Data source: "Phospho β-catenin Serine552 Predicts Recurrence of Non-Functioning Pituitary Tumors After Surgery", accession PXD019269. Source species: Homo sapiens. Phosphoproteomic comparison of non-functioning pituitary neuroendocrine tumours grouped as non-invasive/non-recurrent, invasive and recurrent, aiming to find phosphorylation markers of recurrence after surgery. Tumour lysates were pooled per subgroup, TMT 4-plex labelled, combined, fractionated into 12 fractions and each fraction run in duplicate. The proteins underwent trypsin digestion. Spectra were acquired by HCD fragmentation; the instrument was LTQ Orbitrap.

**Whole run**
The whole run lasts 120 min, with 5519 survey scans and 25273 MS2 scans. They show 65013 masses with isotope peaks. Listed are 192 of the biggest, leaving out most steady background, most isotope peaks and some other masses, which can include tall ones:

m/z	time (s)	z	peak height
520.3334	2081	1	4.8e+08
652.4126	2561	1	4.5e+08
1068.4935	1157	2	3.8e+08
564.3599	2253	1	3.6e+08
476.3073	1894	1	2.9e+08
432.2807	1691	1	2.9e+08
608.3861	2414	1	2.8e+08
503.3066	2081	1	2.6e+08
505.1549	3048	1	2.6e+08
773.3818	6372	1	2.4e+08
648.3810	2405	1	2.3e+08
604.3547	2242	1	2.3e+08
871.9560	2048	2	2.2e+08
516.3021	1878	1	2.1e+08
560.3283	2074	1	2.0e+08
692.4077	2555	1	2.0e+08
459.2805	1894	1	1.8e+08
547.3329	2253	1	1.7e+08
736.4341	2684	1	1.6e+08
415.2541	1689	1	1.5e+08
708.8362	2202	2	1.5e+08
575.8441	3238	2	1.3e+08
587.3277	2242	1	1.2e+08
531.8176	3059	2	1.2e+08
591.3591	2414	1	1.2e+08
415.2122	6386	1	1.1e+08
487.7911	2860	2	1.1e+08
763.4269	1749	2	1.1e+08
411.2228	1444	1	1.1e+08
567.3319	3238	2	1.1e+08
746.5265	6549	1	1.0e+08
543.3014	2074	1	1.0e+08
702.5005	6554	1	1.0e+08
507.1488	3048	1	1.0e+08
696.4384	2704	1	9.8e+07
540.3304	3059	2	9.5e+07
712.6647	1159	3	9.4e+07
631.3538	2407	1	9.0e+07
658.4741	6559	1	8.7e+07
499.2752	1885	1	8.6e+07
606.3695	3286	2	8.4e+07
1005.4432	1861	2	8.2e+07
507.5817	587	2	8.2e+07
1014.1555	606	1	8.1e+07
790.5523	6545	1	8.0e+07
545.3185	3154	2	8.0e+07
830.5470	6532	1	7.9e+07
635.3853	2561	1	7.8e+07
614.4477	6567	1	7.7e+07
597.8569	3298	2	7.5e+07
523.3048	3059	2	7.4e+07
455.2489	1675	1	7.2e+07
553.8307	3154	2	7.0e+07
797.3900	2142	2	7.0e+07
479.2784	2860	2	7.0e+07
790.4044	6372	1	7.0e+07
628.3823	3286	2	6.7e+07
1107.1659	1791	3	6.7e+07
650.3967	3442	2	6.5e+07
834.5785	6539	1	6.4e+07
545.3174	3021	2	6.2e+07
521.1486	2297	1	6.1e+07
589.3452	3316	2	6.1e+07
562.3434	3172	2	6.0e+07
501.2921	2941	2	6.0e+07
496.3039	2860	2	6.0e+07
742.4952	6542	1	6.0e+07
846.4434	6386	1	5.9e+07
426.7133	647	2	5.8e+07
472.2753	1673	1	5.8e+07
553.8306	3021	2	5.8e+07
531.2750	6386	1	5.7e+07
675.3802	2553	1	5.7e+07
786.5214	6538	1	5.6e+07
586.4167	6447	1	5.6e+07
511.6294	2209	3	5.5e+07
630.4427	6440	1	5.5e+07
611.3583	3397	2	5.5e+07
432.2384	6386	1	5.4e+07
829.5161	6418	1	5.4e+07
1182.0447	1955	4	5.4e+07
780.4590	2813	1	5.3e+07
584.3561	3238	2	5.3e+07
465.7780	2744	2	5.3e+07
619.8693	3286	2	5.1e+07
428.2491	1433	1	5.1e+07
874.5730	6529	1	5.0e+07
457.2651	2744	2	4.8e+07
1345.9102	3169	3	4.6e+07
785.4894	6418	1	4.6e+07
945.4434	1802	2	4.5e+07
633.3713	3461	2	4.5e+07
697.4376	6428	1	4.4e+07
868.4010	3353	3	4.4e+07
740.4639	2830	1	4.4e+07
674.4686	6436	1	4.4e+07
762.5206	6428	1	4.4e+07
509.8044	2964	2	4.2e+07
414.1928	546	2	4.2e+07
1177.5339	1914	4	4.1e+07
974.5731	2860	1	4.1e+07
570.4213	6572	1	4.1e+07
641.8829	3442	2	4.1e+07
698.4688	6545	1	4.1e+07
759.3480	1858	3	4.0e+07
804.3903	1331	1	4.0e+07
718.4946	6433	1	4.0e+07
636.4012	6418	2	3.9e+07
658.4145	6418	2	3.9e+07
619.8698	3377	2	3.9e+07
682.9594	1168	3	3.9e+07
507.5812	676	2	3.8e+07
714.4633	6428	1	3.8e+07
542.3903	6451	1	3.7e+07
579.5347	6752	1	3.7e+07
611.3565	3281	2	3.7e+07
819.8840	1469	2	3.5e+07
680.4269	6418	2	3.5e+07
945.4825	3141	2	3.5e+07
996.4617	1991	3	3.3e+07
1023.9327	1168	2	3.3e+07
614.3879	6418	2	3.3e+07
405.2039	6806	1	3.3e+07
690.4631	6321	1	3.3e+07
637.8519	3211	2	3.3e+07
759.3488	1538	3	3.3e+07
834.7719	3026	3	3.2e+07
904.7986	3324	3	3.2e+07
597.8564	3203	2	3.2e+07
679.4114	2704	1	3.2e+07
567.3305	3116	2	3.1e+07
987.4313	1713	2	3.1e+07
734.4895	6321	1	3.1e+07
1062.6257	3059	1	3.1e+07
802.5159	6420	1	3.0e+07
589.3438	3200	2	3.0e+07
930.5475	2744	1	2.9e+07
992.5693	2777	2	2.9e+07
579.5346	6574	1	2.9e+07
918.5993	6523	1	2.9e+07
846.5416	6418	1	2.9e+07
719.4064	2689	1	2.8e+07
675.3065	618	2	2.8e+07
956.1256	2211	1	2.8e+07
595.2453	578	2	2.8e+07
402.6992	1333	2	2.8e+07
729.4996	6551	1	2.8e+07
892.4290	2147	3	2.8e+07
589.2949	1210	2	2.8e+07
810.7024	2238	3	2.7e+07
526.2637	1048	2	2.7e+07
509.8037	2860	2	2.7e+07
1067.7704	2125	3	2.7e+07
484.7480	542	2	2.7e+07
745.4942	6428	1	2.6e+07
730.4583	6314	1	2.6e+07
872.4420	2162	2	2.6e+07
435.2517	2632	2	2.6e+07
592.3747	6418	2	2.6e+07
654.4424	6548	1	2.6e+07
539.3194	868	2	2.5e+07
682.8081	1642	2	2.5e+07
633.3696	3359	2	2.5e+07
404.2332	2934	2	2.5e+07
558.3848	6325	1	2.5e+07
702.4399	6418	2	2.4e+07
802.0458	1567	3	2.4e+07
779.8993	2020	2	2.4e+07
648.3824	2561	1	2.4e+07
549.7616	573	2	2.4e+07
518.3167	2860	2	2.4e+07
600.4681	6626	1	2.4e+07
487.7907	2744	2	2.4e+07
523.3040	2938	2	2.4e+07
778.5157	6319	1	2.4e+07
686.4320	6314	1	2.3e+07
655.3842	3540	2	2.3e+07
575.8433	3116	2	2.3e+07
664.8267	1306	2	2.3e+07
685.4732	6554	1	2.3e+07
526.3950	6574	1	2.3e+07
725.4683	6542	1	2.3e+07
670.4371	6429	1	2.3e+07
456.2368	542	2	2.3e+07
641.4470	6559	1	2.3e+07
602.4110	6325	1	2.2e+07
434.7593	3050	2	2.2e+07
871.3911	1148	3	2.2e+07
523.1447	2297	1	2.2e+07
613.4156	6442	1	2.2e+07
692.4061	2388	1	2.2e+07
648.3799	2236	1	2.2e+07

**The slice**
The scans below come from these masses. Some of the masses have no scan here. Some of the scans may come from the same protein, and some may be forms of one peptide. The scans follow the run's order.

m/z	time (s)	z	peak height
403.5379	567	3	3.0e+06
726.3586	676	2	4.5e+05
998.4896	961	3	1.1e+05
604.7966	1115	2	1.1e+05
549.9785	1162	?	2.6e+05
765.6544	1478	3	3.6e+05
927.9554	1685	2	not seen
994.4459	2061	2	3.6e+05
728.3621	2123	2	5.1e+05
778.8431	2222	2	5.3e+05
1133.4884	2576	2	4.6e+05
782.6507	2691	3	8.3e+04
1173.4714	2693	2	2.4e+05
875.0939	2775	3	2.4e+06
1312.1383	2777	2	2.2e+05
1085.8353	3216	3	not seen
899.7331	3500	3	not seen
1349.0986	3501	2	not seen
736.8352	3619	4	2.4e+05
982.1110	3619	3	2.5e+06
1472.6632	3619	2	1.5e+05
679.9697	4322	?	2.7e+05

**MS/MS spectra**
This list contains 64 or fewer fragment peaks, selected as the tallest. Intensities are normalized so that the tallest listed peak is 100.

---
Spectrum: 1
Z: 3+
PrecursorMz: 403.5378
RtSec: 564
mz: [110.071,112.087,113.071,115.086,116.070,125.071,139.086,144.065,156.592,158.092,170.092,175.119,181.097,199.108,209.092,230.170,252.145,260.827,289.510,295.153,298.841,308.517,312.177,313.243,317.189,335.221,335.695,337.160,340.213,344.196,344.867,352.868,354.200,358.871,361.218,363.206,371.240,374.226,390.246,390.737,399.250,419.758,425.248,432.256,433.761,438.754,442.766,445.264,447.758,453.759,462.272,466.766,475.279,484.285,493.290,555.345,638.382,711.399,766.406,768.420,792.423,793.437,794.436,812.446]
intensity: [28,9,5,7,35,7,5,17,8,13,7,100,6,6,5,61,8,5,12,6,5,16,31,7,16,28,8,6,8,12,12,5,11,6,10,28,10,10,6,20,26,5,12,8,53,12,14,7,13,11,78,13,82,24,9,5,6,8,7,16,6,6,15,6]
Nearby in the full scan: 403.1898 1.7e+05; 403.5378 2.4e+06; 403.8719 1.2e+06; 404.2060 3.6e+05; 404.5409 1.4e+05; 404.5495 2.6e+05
Best candidate: (+42.01)-TTS(+79.97)QK(+229.16)HR (80%); (+42.01)-TT(+79.97)SQK(+229.16)HR (15%)
These differ only in where the modification sits.
Source protein: Barrier-to-autointegration factor (BANF1, O75531)
Annotated peaks for the first candidate:
m/z 110.071: imm H
m/z 112.087: imm R-NH3
m/z 116.070: a1
m/z 144.065: b1
m/z 156.592: y2++
m/z 158.092: y1-NH3
m/z 175.119: y1
m/z 230.170: intact tag
m/z 295.153: y2-NH3
m/z 312.177: y2
m/z 335.221: y3++
m/z 390.737: y4-NH3++
m/z 399.250: y4++
m/z 433.761: y5-H3PO4++
m/z 484.285: y6-H3PO4++

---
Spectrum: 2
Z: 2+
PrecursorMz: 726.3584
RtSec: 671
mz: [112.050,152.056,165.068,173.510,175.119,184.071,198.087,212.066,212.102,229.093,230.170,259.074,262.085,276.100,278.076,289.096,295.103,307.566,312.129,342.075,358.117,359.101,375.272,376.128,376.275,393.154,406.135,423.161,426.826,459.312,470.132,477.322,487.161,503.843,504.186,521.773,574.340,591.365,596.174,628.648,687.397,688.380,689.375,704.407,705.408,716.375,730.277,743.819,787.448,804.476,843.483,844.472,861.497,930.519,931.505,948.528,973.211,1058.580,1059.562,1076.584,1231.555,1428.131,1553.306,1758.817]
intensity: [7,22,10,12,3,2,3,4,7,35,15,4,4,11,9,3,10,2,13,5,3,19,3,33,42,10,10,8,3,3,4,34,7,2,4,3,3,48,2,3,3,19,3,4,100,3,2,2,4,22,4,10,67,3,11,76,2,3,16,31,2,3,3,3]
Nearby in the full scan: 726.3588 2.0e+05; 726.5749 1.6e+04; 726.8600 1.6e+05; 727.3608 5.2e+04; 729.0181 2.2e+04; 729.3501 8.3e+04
Best candidate: NNM(+15.99)QSGVNNTK(+229.16) (99%)
Source protein: NADH dehydrogenase [ubiquinone] iron-sulfur protein 4, mitochondrial (NDUFS4, O43181)
Annotated peaks:
m/z 212.066: b2-NH3
m/z 229.093: b2
m/z 230.170: intact tag
m/z 262.085: NM(+15.99) internal
m/z 276.100: M(+15.99)Q internal
m/z 312.129: b3-CH4SO
m/z 358.117: b3-H2O
m/z 359.101: b3-NH3
m/z 376.128: b3
m/z 376.275: y1
m/z 459.312: y2-H2O
m/z 477.322: y2
m/z 487.161: b4-NH3
m/z 504.186: b4
m/z 574.340: y3-NH3
m/z 591.365: y3
m/z 687.397: y4-H2O
m/z 688.380: y4-NH3
m/z 705.408: y4
m/z 730.277: b7-NH3
m/z 787.448: y5-NH3
m/z 804.476: y5
m/z 843.483: y6-H2O
m/z 844.472: y6-NH3
m/z 861.497: y6
m/z 930.519: y7-H2O
m/z 931.505: y7-NH3
m/z 948.528: y7
m/z 1058.580: y8-H2O
m/z 1059.562: y8-NH3
m/z 1076.584: y8

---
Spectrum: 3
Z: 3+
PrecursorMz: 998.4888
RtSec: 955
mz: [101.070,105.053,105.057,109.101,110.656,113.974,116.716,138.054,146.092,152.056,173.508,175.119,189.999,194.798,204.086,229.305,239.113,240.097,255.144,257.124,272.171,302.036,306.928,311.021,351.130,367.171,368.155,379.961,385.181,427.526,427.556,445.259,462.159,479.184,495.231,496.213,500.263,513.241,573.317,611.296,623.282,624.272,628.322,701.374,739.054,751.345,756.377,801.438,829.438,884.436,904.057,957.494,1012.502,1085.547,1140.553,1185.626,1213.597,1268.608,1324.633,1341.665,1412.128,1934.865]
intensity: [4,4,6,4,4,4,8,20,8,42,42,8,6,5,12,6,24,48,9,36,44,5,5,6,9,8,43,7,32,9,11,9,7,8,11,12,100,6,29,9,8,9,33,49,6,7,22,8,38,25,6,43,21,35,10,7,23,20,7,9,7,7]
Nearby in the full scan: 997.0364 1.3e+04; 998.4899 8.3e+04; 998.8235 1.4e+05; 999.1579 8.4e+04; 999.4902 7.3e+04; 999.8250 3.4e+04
Best candidate: (+229.16)-SQQQQQQQQQQQQQQQQQPMPR (99%)
Source protein: Nuclear receptor corepressor 2 (NCOR2, Q9Y618)
Annotated peaks:
m/z 101.070: imm Q
m/z 175.119: y1
m/z 255.144: y2-NH3
m/z 257.124: QQ internal
m/z 272.171: y2
m/z 385.181: QQQ internal
m/z 445.259: b2
m/z 500.263: y4
m/z 513.241: QQQQ internal
m/z 573.317: b3
m/z 611.296: y5-NH3
m/z 628.322: y5
m/z 701.374: b4
m/z 756.377: y6
m/z 801.438: a5
m/z 829.438: b5
m/z 884.436: y7
m/z 957.494: b6
m/z 1012.502: y8
m/z 1085.547: b7
m/z 1140.553: y9
m/z 1213.597: b8
m/z 1268.608: y10
m/z 1324.633: b9-NH3
m/z 1341.665: b9

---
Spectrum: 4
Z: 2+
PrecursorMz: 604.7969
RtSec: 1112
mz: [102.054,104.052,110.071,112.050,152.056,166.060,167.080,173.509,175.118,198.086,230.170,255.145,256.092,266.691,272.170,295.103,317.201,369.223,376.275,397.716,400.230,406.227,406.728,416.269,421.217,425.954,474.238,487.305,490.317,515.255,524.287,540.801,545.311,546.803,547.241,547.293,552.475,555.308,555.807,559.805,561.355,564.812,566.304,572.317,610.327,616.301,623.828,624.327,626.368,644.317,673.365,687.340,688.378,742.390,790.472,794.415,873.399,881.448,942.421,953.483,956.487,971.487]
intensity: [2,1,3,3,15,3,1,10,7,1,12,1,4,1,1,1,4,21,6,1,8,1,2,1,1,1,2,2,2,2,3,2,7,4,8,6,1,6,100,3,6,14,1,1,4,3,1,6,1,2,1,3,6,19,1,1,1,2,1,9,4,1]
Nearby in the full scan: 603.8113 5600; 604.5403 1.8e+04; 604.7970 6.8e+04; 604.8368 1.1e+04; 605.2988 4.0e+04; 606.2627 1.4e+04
Best candidate: (+229.16)-SVEQS(+79.97)PPR (99%)
Source protein: Dapper homolog 3 (DACT3, Q96B18)
Annotated peaks:
m/z 102.054: imm E
m/z 175.118: y1
m/z 230.170: intact tag
m/z 255.145: y2-NH3
m/z 272.170: y2
m/z 317.201: b1
m/z 369.223: y3
m/z 416.269: b2
m/z 545.311: b3
m/z 555.807: p-H3PO4++
m/z 566.304: y5-H3PO4
m/z 673.365: b4
m/z 742.390: b5-H3PO4
m/z 794.415: y7-H3PO4

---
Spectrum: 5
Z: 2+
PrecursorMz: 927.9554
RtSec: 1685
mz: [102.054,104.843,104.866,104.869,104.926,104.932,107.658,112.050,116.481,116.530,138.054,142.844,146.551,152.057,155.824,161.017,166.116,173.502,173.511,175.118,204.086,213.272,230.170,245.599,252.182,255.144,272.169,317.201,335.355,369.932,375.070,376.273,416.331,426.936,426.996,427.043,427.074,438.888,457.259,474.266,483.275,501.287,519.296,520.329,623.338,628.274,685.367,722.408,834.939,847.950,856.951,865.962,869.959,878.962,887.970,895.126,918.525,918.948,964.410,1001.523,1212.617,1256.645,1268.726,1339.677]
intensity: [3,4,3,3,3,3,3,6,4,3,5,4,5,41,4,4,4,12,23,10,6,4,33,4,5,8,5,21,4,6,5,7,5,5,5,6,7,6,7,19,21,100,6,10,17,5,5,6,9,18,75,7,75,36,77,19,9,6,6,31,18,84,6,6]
Best candidate: (+229.16)-STT(+79.97)PGTPSTIETTPR (85%); (+229.16)-STTPGT(+79.97)PSTIETTPR (10%)
These differ only in where the modification sits.
Source protein: Protein CBFA2T1 (RUNX1T1, Q06455)
Annotated peaks for the first candidate:
m/z 102.054: imm E
m/z 175.118: y1
m/z 230.170: intact tag
m/z 255.144: y2-NH3
m/z 272.169: y2
m/z 317.201: b1
m/z 474.266: y4
m/z 501.287: b3-H3PO4
m/z 878.962: p-H3PO4++
m/z 918.948: p-H2O++
m/z 1001.523: y9
m/z 1256.645: y12
m/z 1339.677: y13-H3PO4

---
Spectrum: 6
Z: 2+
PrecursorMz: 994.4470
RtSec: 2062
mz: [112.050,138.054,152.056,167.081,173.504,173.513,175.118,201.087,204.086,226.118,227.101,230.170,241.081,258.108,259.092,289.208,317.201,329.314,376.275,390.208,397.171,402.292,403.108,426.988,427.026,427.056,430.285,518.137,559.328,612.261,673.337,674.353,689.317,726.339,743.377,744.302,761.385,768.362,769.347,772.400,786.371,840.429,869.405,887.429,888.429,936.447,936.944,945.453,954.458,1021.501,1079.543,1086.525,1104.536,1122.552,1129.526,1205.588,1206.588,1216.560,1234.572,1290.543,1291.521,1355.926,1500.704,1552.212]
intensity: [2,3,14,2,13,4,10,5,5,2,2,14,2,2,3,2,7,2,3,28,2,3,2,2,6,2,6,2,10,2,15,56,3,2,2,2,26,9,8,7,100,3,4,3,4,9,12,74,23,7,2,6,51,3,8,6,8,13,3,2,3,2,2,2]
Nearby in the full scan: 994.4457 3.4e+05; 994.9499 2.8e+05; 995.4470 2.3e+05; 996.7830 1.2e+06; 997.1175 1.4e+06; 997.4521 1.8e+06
Best candidate: (+229.16)-SLEDSPYT(+79.97)PPSDSQR (99%)
Source protein: WD repeat-containing protein 17 (WDR17, Q8IZU2)
Annotated peaks:
m/z 175.118: y1
m/z 230.170: intact tag
m/z 289.208: a1
m/z 317.201: b1
m/z 390.208: y3
m/z 397.171: PPSD internal
m/z 402.292: a2
m/z 430.285: b2
m/z 559.328: b3
m/z 612.261: PPSDSQ internal
m/z 674.353: b4
m/z 689.317: y6
m/z 743.377: b5-H2O
m/z 761.385: b5
m/z 768.362: y7-H2O
m/z 769.347: y7-NH3
m/z 786.371: y7
m/z 840.429: b6-H2O
m/z 869.405: y8-H3PO4
m/z 945.453: p-H3PO4++
m/z 1021.501: b7
m/z 1104.536: b8-H3PO4
m/z 1129.526: y10-H3PO4
m/z 1216.560: y11-H3PO4
m/z 1500.704: b12-H3PO4

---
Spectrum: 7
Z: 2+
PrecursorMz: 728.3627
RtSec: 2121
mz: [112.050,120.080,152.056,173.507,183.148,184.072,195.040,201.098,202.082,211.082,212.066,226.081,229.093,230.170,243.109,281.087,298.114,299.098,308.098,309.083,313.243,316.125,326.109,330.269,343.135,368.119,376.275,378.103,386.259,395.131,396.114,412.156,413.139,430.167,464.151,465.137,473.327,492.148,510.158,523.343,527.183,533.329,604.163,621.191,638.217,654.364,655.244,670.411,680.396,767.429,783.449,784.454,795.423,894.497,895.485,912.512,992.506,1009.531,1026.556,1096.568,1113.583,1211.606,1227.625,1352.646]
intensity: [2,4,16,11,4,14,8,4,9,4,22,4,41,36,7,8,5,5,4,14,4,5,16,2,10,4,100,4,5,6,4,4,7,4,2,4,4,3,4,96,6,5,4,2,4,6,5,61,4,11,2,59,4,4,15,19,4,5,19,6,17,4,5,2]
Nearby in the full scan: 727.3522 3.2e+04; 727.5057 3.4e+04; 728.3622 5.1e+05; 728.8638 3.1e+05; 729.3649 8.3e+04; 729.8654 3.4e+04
Best candidate: NNNSNQNFFK(+229.16) (99%)
Source protein: General vesicular transport factor p115 (USO1, O60763)
Annotated peaks:
m/z 120.080: imm F
m/z 184.072: NS-H2O internal
m/z 201.098: a2
m/z 202.082: NS internal
m/z 211.082: b2-H2O
m/z 212.066: b2-NH3
m/z 229.093: b2
m/z 230.170: intact tag
m/z 243.109: NQ internal
m/z 298.114: NNS-H2O internal
m/z 316.125: NNS internal
m/z 326.109: b3-NH3
m/z 343.135: b3
m/z 376.275: y1
m/z 412.156: b4-H2O
m/z 413.139: b4-NH3
m/z 430.167: b4
m/z 523.343: y2
m/z 527.183: b5-NH3
m/z 655.244: b6-NH3
m/z 670.411: y3
m/z 767.429: y4-NH3
m/z 784.454: y4
m/z 895.485: y5-NH3
m/z 912.512: y5
m/z 1009.531: y6-NH3
m/z 1026.556: y6
m/z 1096.568: y7-NH3
m/z 1113.583: y7
m/z 1227.625: y8

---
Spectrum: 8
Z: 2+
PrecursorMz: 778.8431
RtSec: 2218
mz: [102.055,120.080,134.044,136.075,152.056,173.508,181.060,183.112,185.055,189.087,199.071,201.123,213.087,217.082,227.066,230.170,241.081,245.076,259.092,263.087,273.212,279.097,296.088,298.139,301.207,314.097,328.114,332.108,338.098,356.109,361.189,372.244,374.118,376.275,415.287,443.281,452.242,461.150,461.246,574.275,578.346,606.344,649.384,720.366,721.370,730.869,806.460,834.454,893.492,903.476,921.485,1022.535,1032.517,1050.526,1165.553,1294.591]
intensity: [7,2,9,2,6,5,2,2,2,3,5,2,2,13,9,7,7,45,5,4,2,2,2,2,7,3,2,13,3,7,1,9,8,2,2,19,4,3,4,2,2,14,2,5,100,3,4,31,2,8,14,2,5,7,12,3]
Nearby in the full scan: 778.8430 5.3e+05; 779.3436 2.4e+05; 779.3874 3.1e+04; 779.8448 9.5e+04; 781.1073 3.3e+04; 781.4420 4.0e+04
Best candidate: (+229.16)-AAAYDISEDEED (99%)
Source protein: Choline-phosphate cytidylyltransferase A (PCYT1A, P49585)
Annotated peaks:
m/z 102.055: imm E
m/z 134.044: y1
m/z 136.075: imm Y
m/z 183.112: IS-H2O internal
m/z 189.087: SE-CO internal
m/z 199.071: SE-H2O internal
m/z 201.123: IS internal
m/z 217.082: SE internal
m/z 230.170: intact tag
m/z 241.081: EE-H2O internal
m/z 245.076: y2-H2O
m/z 259.092: EE internal
m/z 263.087: y2
m/z 273.212: a1
m/z 279.097: YD internal
m/z 301.207: b1
m/z 314.097: SED-H2O internal
m/z 332.108: SED internal
m/z 372.244: b2
m/z 374.118: y3-H2O
m/z 415.287: a3
m/z 443.281: b3
m/z 461.150: SEDE internal
m/z 578.346: a4
m/z 606.344: b4
m/z 721.370: b5
m/z 806.460: a6
m/z 834.454: b6
m/z 893.492: a7
m/z 903.476: b7-H2O
m/z 921.485: b7
m/z 1022.535: a8
m/z 1032.517: b8-H2O
m/z 1050.526: b8
m/z 1165.553: b9
m/z 1294.591: b10

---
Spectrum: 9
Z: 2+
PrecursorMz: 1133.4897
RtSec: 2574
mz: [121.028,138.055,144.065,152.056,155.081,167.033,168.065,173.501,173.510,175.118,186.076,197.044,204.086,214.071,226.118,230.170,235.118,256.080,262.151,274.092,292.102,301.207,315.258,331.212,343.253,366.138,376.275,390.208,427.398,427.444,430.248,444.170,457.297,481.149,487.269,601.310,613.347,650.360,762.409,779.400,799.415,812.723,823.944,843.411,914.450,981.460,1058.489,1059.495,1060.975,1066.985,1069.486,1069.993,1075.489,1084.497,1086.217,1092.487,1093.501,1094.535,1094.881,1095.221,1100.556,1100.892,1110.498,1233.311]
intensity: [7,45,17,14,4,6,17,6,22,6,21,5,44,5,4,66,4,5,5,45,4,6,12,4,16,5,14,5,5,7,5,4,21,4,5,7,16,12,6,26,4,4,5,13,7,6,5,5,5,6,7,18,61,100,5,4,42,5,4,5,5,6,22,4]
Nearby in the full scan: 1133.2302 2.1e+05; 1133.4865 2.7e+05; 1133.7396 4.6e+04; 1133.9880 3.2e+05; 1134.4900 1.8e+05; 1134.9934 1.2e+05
Best candidate: (+229.16)-INSS(+79.97)GESGDESDEFLQSR (60%); (+229.16)-INS(+79.97)SGESGDESDEFLQSR (30%); (+229.16)-INSSGES(+79.97)GDESDEFLQSR (5%)
These differ only in where the modification sits.
Source protein: Eukaryotic translation initiation factor 5B (EIF5B, O60841)
Annotated peaks for the first candidate:
m/z 175.118: y1
m/z 230.170: intact tag
m/z 262.151: y2
m/z 315.258: a1
m/z 343.253: b1
m/z 390.208: y3
m/z 457.297: b2
m/z 613.347: b4-H3PO4
m/z 650.360: y5
m/z 779.400: y6
m/z 799.415: b6-H3PO4
m/z 981.460: y8
m/z 1058.489: b9-H3PO4
m/z 1059.495: b9-H3PO4 13C
m/z 1084.497: p-H3PO4++
m/z 1092.487: y9-H2O
m/z 1110.498: y9

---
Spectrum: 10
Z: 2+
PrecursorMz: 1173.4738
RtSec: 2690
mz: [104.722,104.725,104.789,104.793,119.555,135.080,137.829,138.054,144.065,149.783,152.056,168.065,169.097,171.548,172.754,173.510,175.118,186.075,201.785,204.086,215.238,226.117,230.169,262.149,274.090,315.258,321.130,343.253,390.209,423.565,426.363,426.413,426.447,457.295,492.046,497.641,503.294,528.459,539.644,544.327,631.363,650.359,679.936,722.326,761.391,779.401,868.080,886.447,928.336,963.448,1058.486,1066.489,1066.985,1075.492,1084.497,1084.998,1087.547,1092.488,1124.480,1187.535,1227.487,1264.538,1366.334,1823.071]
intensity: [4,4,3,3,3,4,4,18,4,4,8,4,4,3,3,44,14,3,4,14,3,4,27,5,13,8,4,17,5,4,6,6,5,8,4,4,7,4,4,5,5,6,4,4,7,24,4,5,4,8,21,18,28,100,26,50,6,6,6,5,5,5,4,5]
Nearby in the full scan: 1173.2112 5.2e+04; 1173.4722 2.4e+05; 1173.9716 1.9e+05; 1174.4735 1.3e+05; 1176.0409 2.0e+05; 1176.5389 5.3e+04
Best candidate: (+229.16)-INSSGES(+79.97)GDES(+79.97)DEFLQSR (90%); (+229.16)-INSS(+79.97)GESGDES(+79.97)DEFLQSR (5%)
These differ only in where the modification sits.
Source protein: Eukaryotic translation initiation factor 5B (EIF5B, O60841)
Annotated peaks for the first candidate:
m/z 175.118: y1
m/z 230.169: intact tag
m/z 262.149: y2
m/z 315.258: a1
m/z 343.253: b1
m/z 390.209: y3
m/z 457.295: b2
m/z 503.294: y4
m/z 544.327: b3
m/z 631.363: b4
m/z 650.359: y5
m/z 761.391: y6-H2O
m/z 779.401: y6
m/z 886.447: b7-H3PO4
m/z 963.448: y8-H3PO4
m/z 1058.486: b9-H3PO4
m/z 1092.488: y9-H3PO4
m/z 1124.480: p-H3PO4++
m/z 1187.535: b10-H3PO4
m/z 1264.538: y11-H3PO4

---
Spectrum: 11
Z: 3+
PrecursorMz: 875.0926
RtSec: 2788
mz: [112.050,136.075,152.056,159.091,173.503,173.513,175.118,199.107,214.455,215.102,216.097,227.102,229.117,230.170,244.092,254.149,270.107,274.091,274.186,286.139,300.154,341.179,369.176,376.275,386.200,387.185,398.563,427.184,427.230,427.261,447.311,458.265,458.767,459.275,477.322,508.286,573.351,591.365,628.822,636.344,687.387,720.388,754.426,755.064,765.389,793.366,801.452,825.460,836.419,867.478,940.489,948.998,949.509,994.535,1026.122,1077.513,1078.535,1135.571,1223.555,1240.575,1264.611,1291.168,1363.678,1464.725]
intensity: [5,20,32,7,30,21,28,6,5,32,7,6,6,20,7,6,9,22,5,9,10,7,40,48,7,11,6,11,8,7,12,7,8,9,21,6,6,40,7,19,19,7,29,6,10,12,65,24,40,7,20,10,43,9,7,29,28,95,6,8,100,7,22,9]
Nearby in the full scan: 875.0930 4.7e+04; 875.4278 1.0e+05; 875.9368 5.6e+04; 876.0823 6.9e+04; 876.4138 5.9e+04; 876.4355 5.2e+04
Best candidate: (+229.16)-TQFNNNEYSQDLDAYNTK(+229.16) (99%)
Source protein: Apolipoprotein B-100 (APOB, P04114)
Annotated peaks:
m/z 136.075: imm Y
m/z 230.170: intact tag
m/z 300.154: LDA internal
m/z 376.275: y1
m/z 459.275: b2
m/z 477.322: y2
m/z 573.351: y3-H2O
m/z 591.365: y3
m/z 720.388: b4
m/z 754.426: y4
m/z 825.460: y5
m/z 940.489: y6
m/z 1077.513: b7
m/z 1223.555: b8-NH3
m/z 1240.575: b8

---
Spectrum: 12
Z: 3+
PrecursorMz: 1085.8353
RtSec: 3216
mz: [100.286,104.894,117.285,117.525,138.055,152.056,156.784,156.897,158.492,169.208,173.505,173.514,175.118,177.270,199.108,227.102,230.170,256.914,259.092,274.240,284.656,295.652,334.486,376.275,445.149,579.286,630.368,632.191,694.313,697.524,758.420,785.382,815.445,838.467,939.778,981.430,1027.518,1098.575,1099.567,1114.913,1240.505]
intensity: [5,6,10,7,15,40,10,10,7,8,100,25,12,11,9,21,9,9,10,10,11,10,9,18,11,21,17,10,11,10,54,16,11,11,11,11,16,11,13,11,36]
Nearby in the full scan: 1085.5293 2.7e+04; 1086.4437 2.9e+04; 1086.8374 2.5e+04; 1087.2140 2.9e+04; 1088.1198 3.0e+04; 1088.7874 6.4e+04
Best candidate: (+229.16)-ESLAQGPDAATTDELSSLGSDSEAN(+0.98)GFAER (90%)
Source protein: TBC1 domain family member 10A (TBC1D10A, Q9BXI6)
Annotated peaks:
m/z 175.118: y1
m/z 230.170: intact tag
m/z 579.286: y5
m/z 630.368: b4
m/z 694.313: y6
m/z 758.420: b5
m/z 815.445: b6
m/z 981.430: y9
m/z 1027.518: b8
m/z 1098.575: b9
m/z 1240.505: y12

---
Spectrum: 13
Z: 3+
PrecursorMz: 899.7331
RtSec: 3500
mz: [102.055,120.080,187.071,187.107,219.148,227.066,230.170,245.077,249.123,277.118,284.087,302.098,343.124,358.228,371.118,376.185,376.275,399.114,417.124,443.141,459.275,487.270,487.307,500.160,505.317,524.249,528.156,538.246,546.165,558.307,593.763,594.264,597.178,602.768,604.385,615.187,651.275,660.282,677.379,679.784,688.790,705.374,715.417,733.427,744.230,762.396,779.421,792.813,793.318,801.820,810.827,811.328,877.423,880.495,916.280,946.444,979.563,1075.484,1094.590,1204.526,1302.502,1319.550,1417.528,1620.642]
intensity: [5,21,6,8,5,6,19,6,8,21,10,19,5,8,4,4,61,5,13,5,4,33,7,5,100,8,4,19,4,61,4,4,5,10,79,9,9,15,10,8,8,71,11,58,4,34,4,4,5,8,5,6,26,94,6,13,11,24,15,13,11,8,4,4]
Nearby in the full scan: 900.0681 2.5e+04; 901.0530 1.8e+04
Best candidate: (+229.16)-GAEAFGDS(+79.97)EEDGEDVFEVEK(+229.16) (99%)
Source protein: M-phase phosphoprotein 8 (MPHOSPH8, Q99549)
Annotated peaks:
m/z 102.055: imm E
m/z 120.080: imm F
m/z 187.071: GE internal
m/z 227.066: ED-H2O internal
m/z 230.170: intact tag
m/z 245.077: ED internal
m/z 249.123: FE-CO internal
m/z 277.118: FE internal
m/z 284.087: EDG-H2O internal
m/z 302.098: EDG internal
m/z 358.228: b2
m/z 376.185: VFE internal
m/z 376.275: y1
m/z 417.124: DGED internal
m/z 459.275: a3
m/z 487.270: b3
m/z 487.307: y2-H2O
m/z 505.317: y2
m/z 558.307: b4
m/z 604.385: y3
m/z 677.379: a5
m/z 705.374: b5
m/z 715.417: y4-H2O
m/z 733.427: y4
m/z 762.396: b6
m/z 877.423: b7
m/z 880.495: y5
m/z 946.444: b8-H3PO4
m/z 979.563: y6
m/z 1075.484: b9-H3PO4
m/z 1094.590: y7
m/z 1204.526: b10-H3PO4
m/z 1302.502: b10
m/z 1319.550: b11-H3PO4
m/z 1417.528: b11
m/z 1620.642: b14-H3PO4

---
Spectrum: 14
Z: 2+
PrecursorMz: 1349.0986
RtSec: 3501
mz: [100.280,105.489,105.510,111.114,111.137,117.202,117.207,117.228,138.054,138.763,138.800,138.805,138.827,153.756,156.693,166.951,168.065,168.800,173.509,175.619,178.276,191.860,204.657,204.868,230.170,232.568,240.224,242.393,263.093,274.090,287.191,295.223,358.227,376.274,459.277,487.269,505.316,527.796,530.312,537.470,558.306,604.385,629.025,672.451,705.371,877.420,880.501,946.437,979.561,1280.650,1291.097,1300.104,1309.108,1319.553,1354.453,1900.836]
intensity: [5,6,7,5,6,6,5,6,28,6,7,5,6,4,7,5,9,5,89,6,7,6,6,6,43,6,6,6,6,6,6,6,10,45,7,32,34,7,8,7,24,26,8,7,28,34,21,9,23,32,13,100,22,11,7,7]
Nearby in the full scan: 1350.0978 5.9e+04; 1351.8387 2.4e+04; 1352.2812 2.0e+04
Same neutral mass as scan 13, in a different charge state and at about the same time. The peaks in common include scan 13's b4, b5, b7, y1, y2, y3, y5 and y6.
Best candidate: (+229.16)-GAEAFGDS(+79.97)EEDGEDVFEVEK(+229.16) (99%)
Source protein: M-phase phosphoprotein 8 (MPHOSPH8, Q99549)
Annotated peaks:
m/z 230.170: intact tag
m/z 287.191: b1
m/z 358.227: b2
m/z 376.274: y1
m/z 459.277: a3
m/z 487.269: b3
m/z 505.316: y2
m/z 530.312: a4
m/z 558.306: b4
m/z 604.385: y3
m/z 705.371: b5
m/z 877.420: b7
m/z 880.501: y5
m/z 946.437: b8-H3PO4
m/z 979.561: y6
m/z 1280.650: y9
m/z 1300.104: p-H3PO4++
m/z 1319.553: b11-H3PO4

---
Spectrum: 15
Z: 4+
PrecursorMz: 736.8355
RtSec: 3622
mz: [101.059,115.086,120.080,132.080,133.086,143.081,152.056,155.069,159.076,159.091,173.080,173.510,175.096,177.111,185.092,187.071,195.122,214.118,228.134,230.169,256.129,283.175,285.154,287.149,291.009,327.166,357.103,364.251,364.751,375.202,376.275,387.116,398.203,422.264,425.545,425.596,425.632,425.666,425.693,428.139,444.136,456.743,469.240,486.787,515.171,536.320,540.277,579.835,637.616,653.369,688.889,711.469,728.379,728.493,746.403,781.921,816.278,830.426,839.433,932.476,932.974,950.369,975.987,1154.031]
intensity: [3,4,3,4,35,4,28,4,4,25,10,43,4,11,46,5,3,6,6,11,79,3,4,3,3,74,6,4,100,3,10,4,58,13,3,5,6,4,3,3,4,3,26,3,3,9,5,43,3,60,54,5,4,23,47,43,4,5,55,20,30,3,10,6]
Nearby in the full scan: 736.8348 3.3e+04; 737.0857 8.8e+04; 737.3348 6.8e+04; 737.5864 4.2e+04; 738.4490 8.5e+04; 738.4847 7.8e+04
Best candidate: (+42.01)-AAAAAAAGDS(+79.97)DSWDADAFSVEDPVRK(+229.16) (90%); (+42.01)-AAAAAAAGDSDS(+79.97)WDADAFSVEDPVRK(+229.16) (5%)
These differ only in where the modification sits.
Source protein: Eukaryotic translation initiation factor 3 subunit J (EIF3J, O75822)
Annotated peaks for the first candidate:
m/z 115.086: AA-CO internal
m/z 120.080: imm F
m/z 143.081: AA internal
m/z 159.076: DA-CO internal
m/z 159.091: imm W
m/z 185.092: b2
m/z 187.071: DA internal
m/z 214.118: AAA internal
m/z 228.134: a3
m/z 230.169: intact tag
m/z 256.129: b3
m/z 285.154: AAAA internal
m/z 327.166: b4
m/z 364.751: y4++
m/z 376.275: y1
m/z 398.203: b5
m/z 422.264: y5++
m/z 469.240: b6
m/z 486.787: y6++
m/z 536.320: y7++
m/z 540.277: b7
m/z 579.835: y8++
m/z 653.369: y9++
m/z 688.889: y10++
m/z 711.469: y4-NH3
m/z 728.493: y4
m/z 746.403: y11++
m/z 781.921: y12++
m/z 830.426: y13-H2O++
m/z 839.433: y13++
m/z 932.476: y14++
m/z 932.974: y14++ 13C
m/z 975.987: y15++
m/z 1154.031: y19-H3PO4++

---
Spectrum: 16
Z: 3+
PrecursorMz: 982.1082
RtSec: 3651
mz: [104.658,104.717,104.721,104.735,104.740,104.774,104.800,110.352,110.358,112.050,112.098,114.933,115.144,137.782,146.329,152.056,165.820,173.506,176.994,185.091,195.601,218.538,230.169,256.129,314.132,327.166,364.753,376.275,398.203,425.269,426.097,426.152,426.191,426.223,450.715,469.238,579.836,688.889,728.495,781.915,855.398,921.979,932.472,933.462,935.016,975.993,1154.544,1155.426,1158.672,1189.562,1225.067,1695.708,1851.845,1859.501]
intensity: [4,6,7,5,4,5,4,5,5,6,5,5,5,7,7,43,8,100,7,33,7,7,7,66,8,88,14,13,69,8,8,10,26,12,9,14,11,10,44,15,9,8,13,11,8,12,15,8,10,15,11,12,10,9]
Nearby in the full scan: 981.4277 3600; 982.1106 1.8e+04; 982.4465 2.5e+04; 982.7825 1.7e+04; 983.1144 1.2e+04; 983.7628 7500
Same neutral mass as scan 15, at another charge and at about the same time. Shared peaks include scan 15's y1, y4, y4++, y8++, y10++, y12++, y14++ and y15++.
Best candidate: (+42.01)-AAAAAAAGDS(+79.97)DSWDADAFSVEDPVRK(+229.16) (85%)
Source protein: Eukaryotic translation initiation factor 3 subunit J (EIF3J, O75822)
Annotated peaks:
m/z 185.091: b2
m/z 230.169: intact tag
m/z 256.129: b3
m/z 327.166: b4
m/z 364.753: y4++
m/z 376.275: y1
m/z 398.203: b5
m/z 469.238: b6
m/z 579.836: y8++
m/z 688.889: y10++
m/z 728.495: y4
m/z 781.915: y12++
m/z 932.472: y14++
m/z 975.993: y15++
m/z 1158.672: y8
m/z 1189.562: y20-H3PO4++
m/z 1225.067: y21-H3PO4++

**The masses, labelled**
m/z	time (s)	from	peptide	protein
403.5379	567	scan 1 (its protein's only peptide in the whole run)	(+42.01)-TTS(+79.97)QK(+229.16)HR (site uncertain)	BANF1 (rests on one peptide)
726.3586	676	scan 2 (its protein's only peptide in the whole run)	NNM(+15.99)QSGVNNTK(+229.16)	NDUFS4 (rests on one peptide)
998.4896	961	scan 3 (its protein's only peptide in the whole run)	(+229.16)-SQQQQQQQQQQQQQQQQQPMPR	NCOR2 (rests on one peptide)
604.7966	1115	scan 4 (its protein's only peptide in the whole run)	(+229.16)-SVEQS(+79.97)PPR	DACT3 (rests on one peptide)
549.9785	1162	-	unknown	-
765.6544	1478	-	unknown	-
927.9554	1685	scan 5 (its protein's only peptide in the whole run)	(+229.16)-STT(+79.97)PGTPSTIETTPR (site uncertain)	RUNX1T1 (rests on one peptide)
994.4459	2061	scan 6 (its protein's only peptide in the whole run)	(+229.16)-SLEDSPYT(+79.97)PPSDSQR	WDR17 (rests on one peptide)
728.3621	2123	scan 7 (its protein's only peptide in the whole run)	NNNSNQNFFK(+229.16)	USO1 (rests on one peptide)
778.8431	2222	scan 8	(+229.16)-AAAYDISEDEED	PCYT1A
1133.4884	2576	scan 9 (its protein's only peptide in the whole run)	(+229.16)-INSS(+79.97)GESGDESDEFLQSR (site uncertain)	EIF5B (rests on one peptide)
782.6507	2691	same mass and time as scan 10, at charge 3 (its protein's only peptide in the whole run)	(+229.16)-INSSGES(+79.97)GDES(+79.97)DEFLQSR (site uncertain)	EIF5B (rests on one peptide)
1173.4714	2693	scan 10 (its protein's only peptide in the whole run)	(+229.16)-INSSGES(+79.97)GDES(+79.97)DEFLQSR (site uncertain)	EIF5B (rests on one peptide)
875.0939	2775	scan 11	(+229.16)-TQFNNNEYSQDLDAYNTK(+229.16)	APOB
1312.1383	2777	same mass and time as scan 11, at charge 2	(+229.16)-TQFNNNEYSQDLDAYNTK(+229.16)	APOB
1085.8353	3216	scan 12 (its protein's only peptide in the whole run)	(+229.16)-ESLAQGPDAATTDELSSLGSDSEAN(+0.98)GFAER	TBC1D10A (rests on one peptide)
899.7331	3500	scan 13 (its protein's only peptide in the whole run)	(+229.16)-GAEAFGDS(+79.97)EEDGEDVFEVEK(+229.16)	MPHOSPH8 (rests on one peptide)
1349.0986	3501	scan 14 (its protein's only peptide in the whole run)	(+229.16)-GAEAFGDS(+79.97)EEDGEDVFEVEK(+229.16)	MPHOSPH8 (rests on one peptide)
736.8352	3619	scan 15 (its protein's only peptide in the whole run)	(+42.01)-AAAAAAAGDS(+79.97)DSWDADAFSVEDPVRK(+229.16) (site uncertain)	EIF3J (rests on one peptide)
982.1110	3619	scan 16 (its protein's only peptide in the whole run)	(+42.01)-AAAAAAAGDS(+79.97)DSWDADAFSVEDPVRK(+229.16)	EIF3J (rests on one peptide)
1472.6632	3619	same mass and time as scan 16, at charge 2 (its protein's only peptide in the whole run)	(+42.01)-AAAAAAAGDS(+79.97)DSWDADAFSVEDPVRK(+229.16)	EIF3J (rests on one peptide)
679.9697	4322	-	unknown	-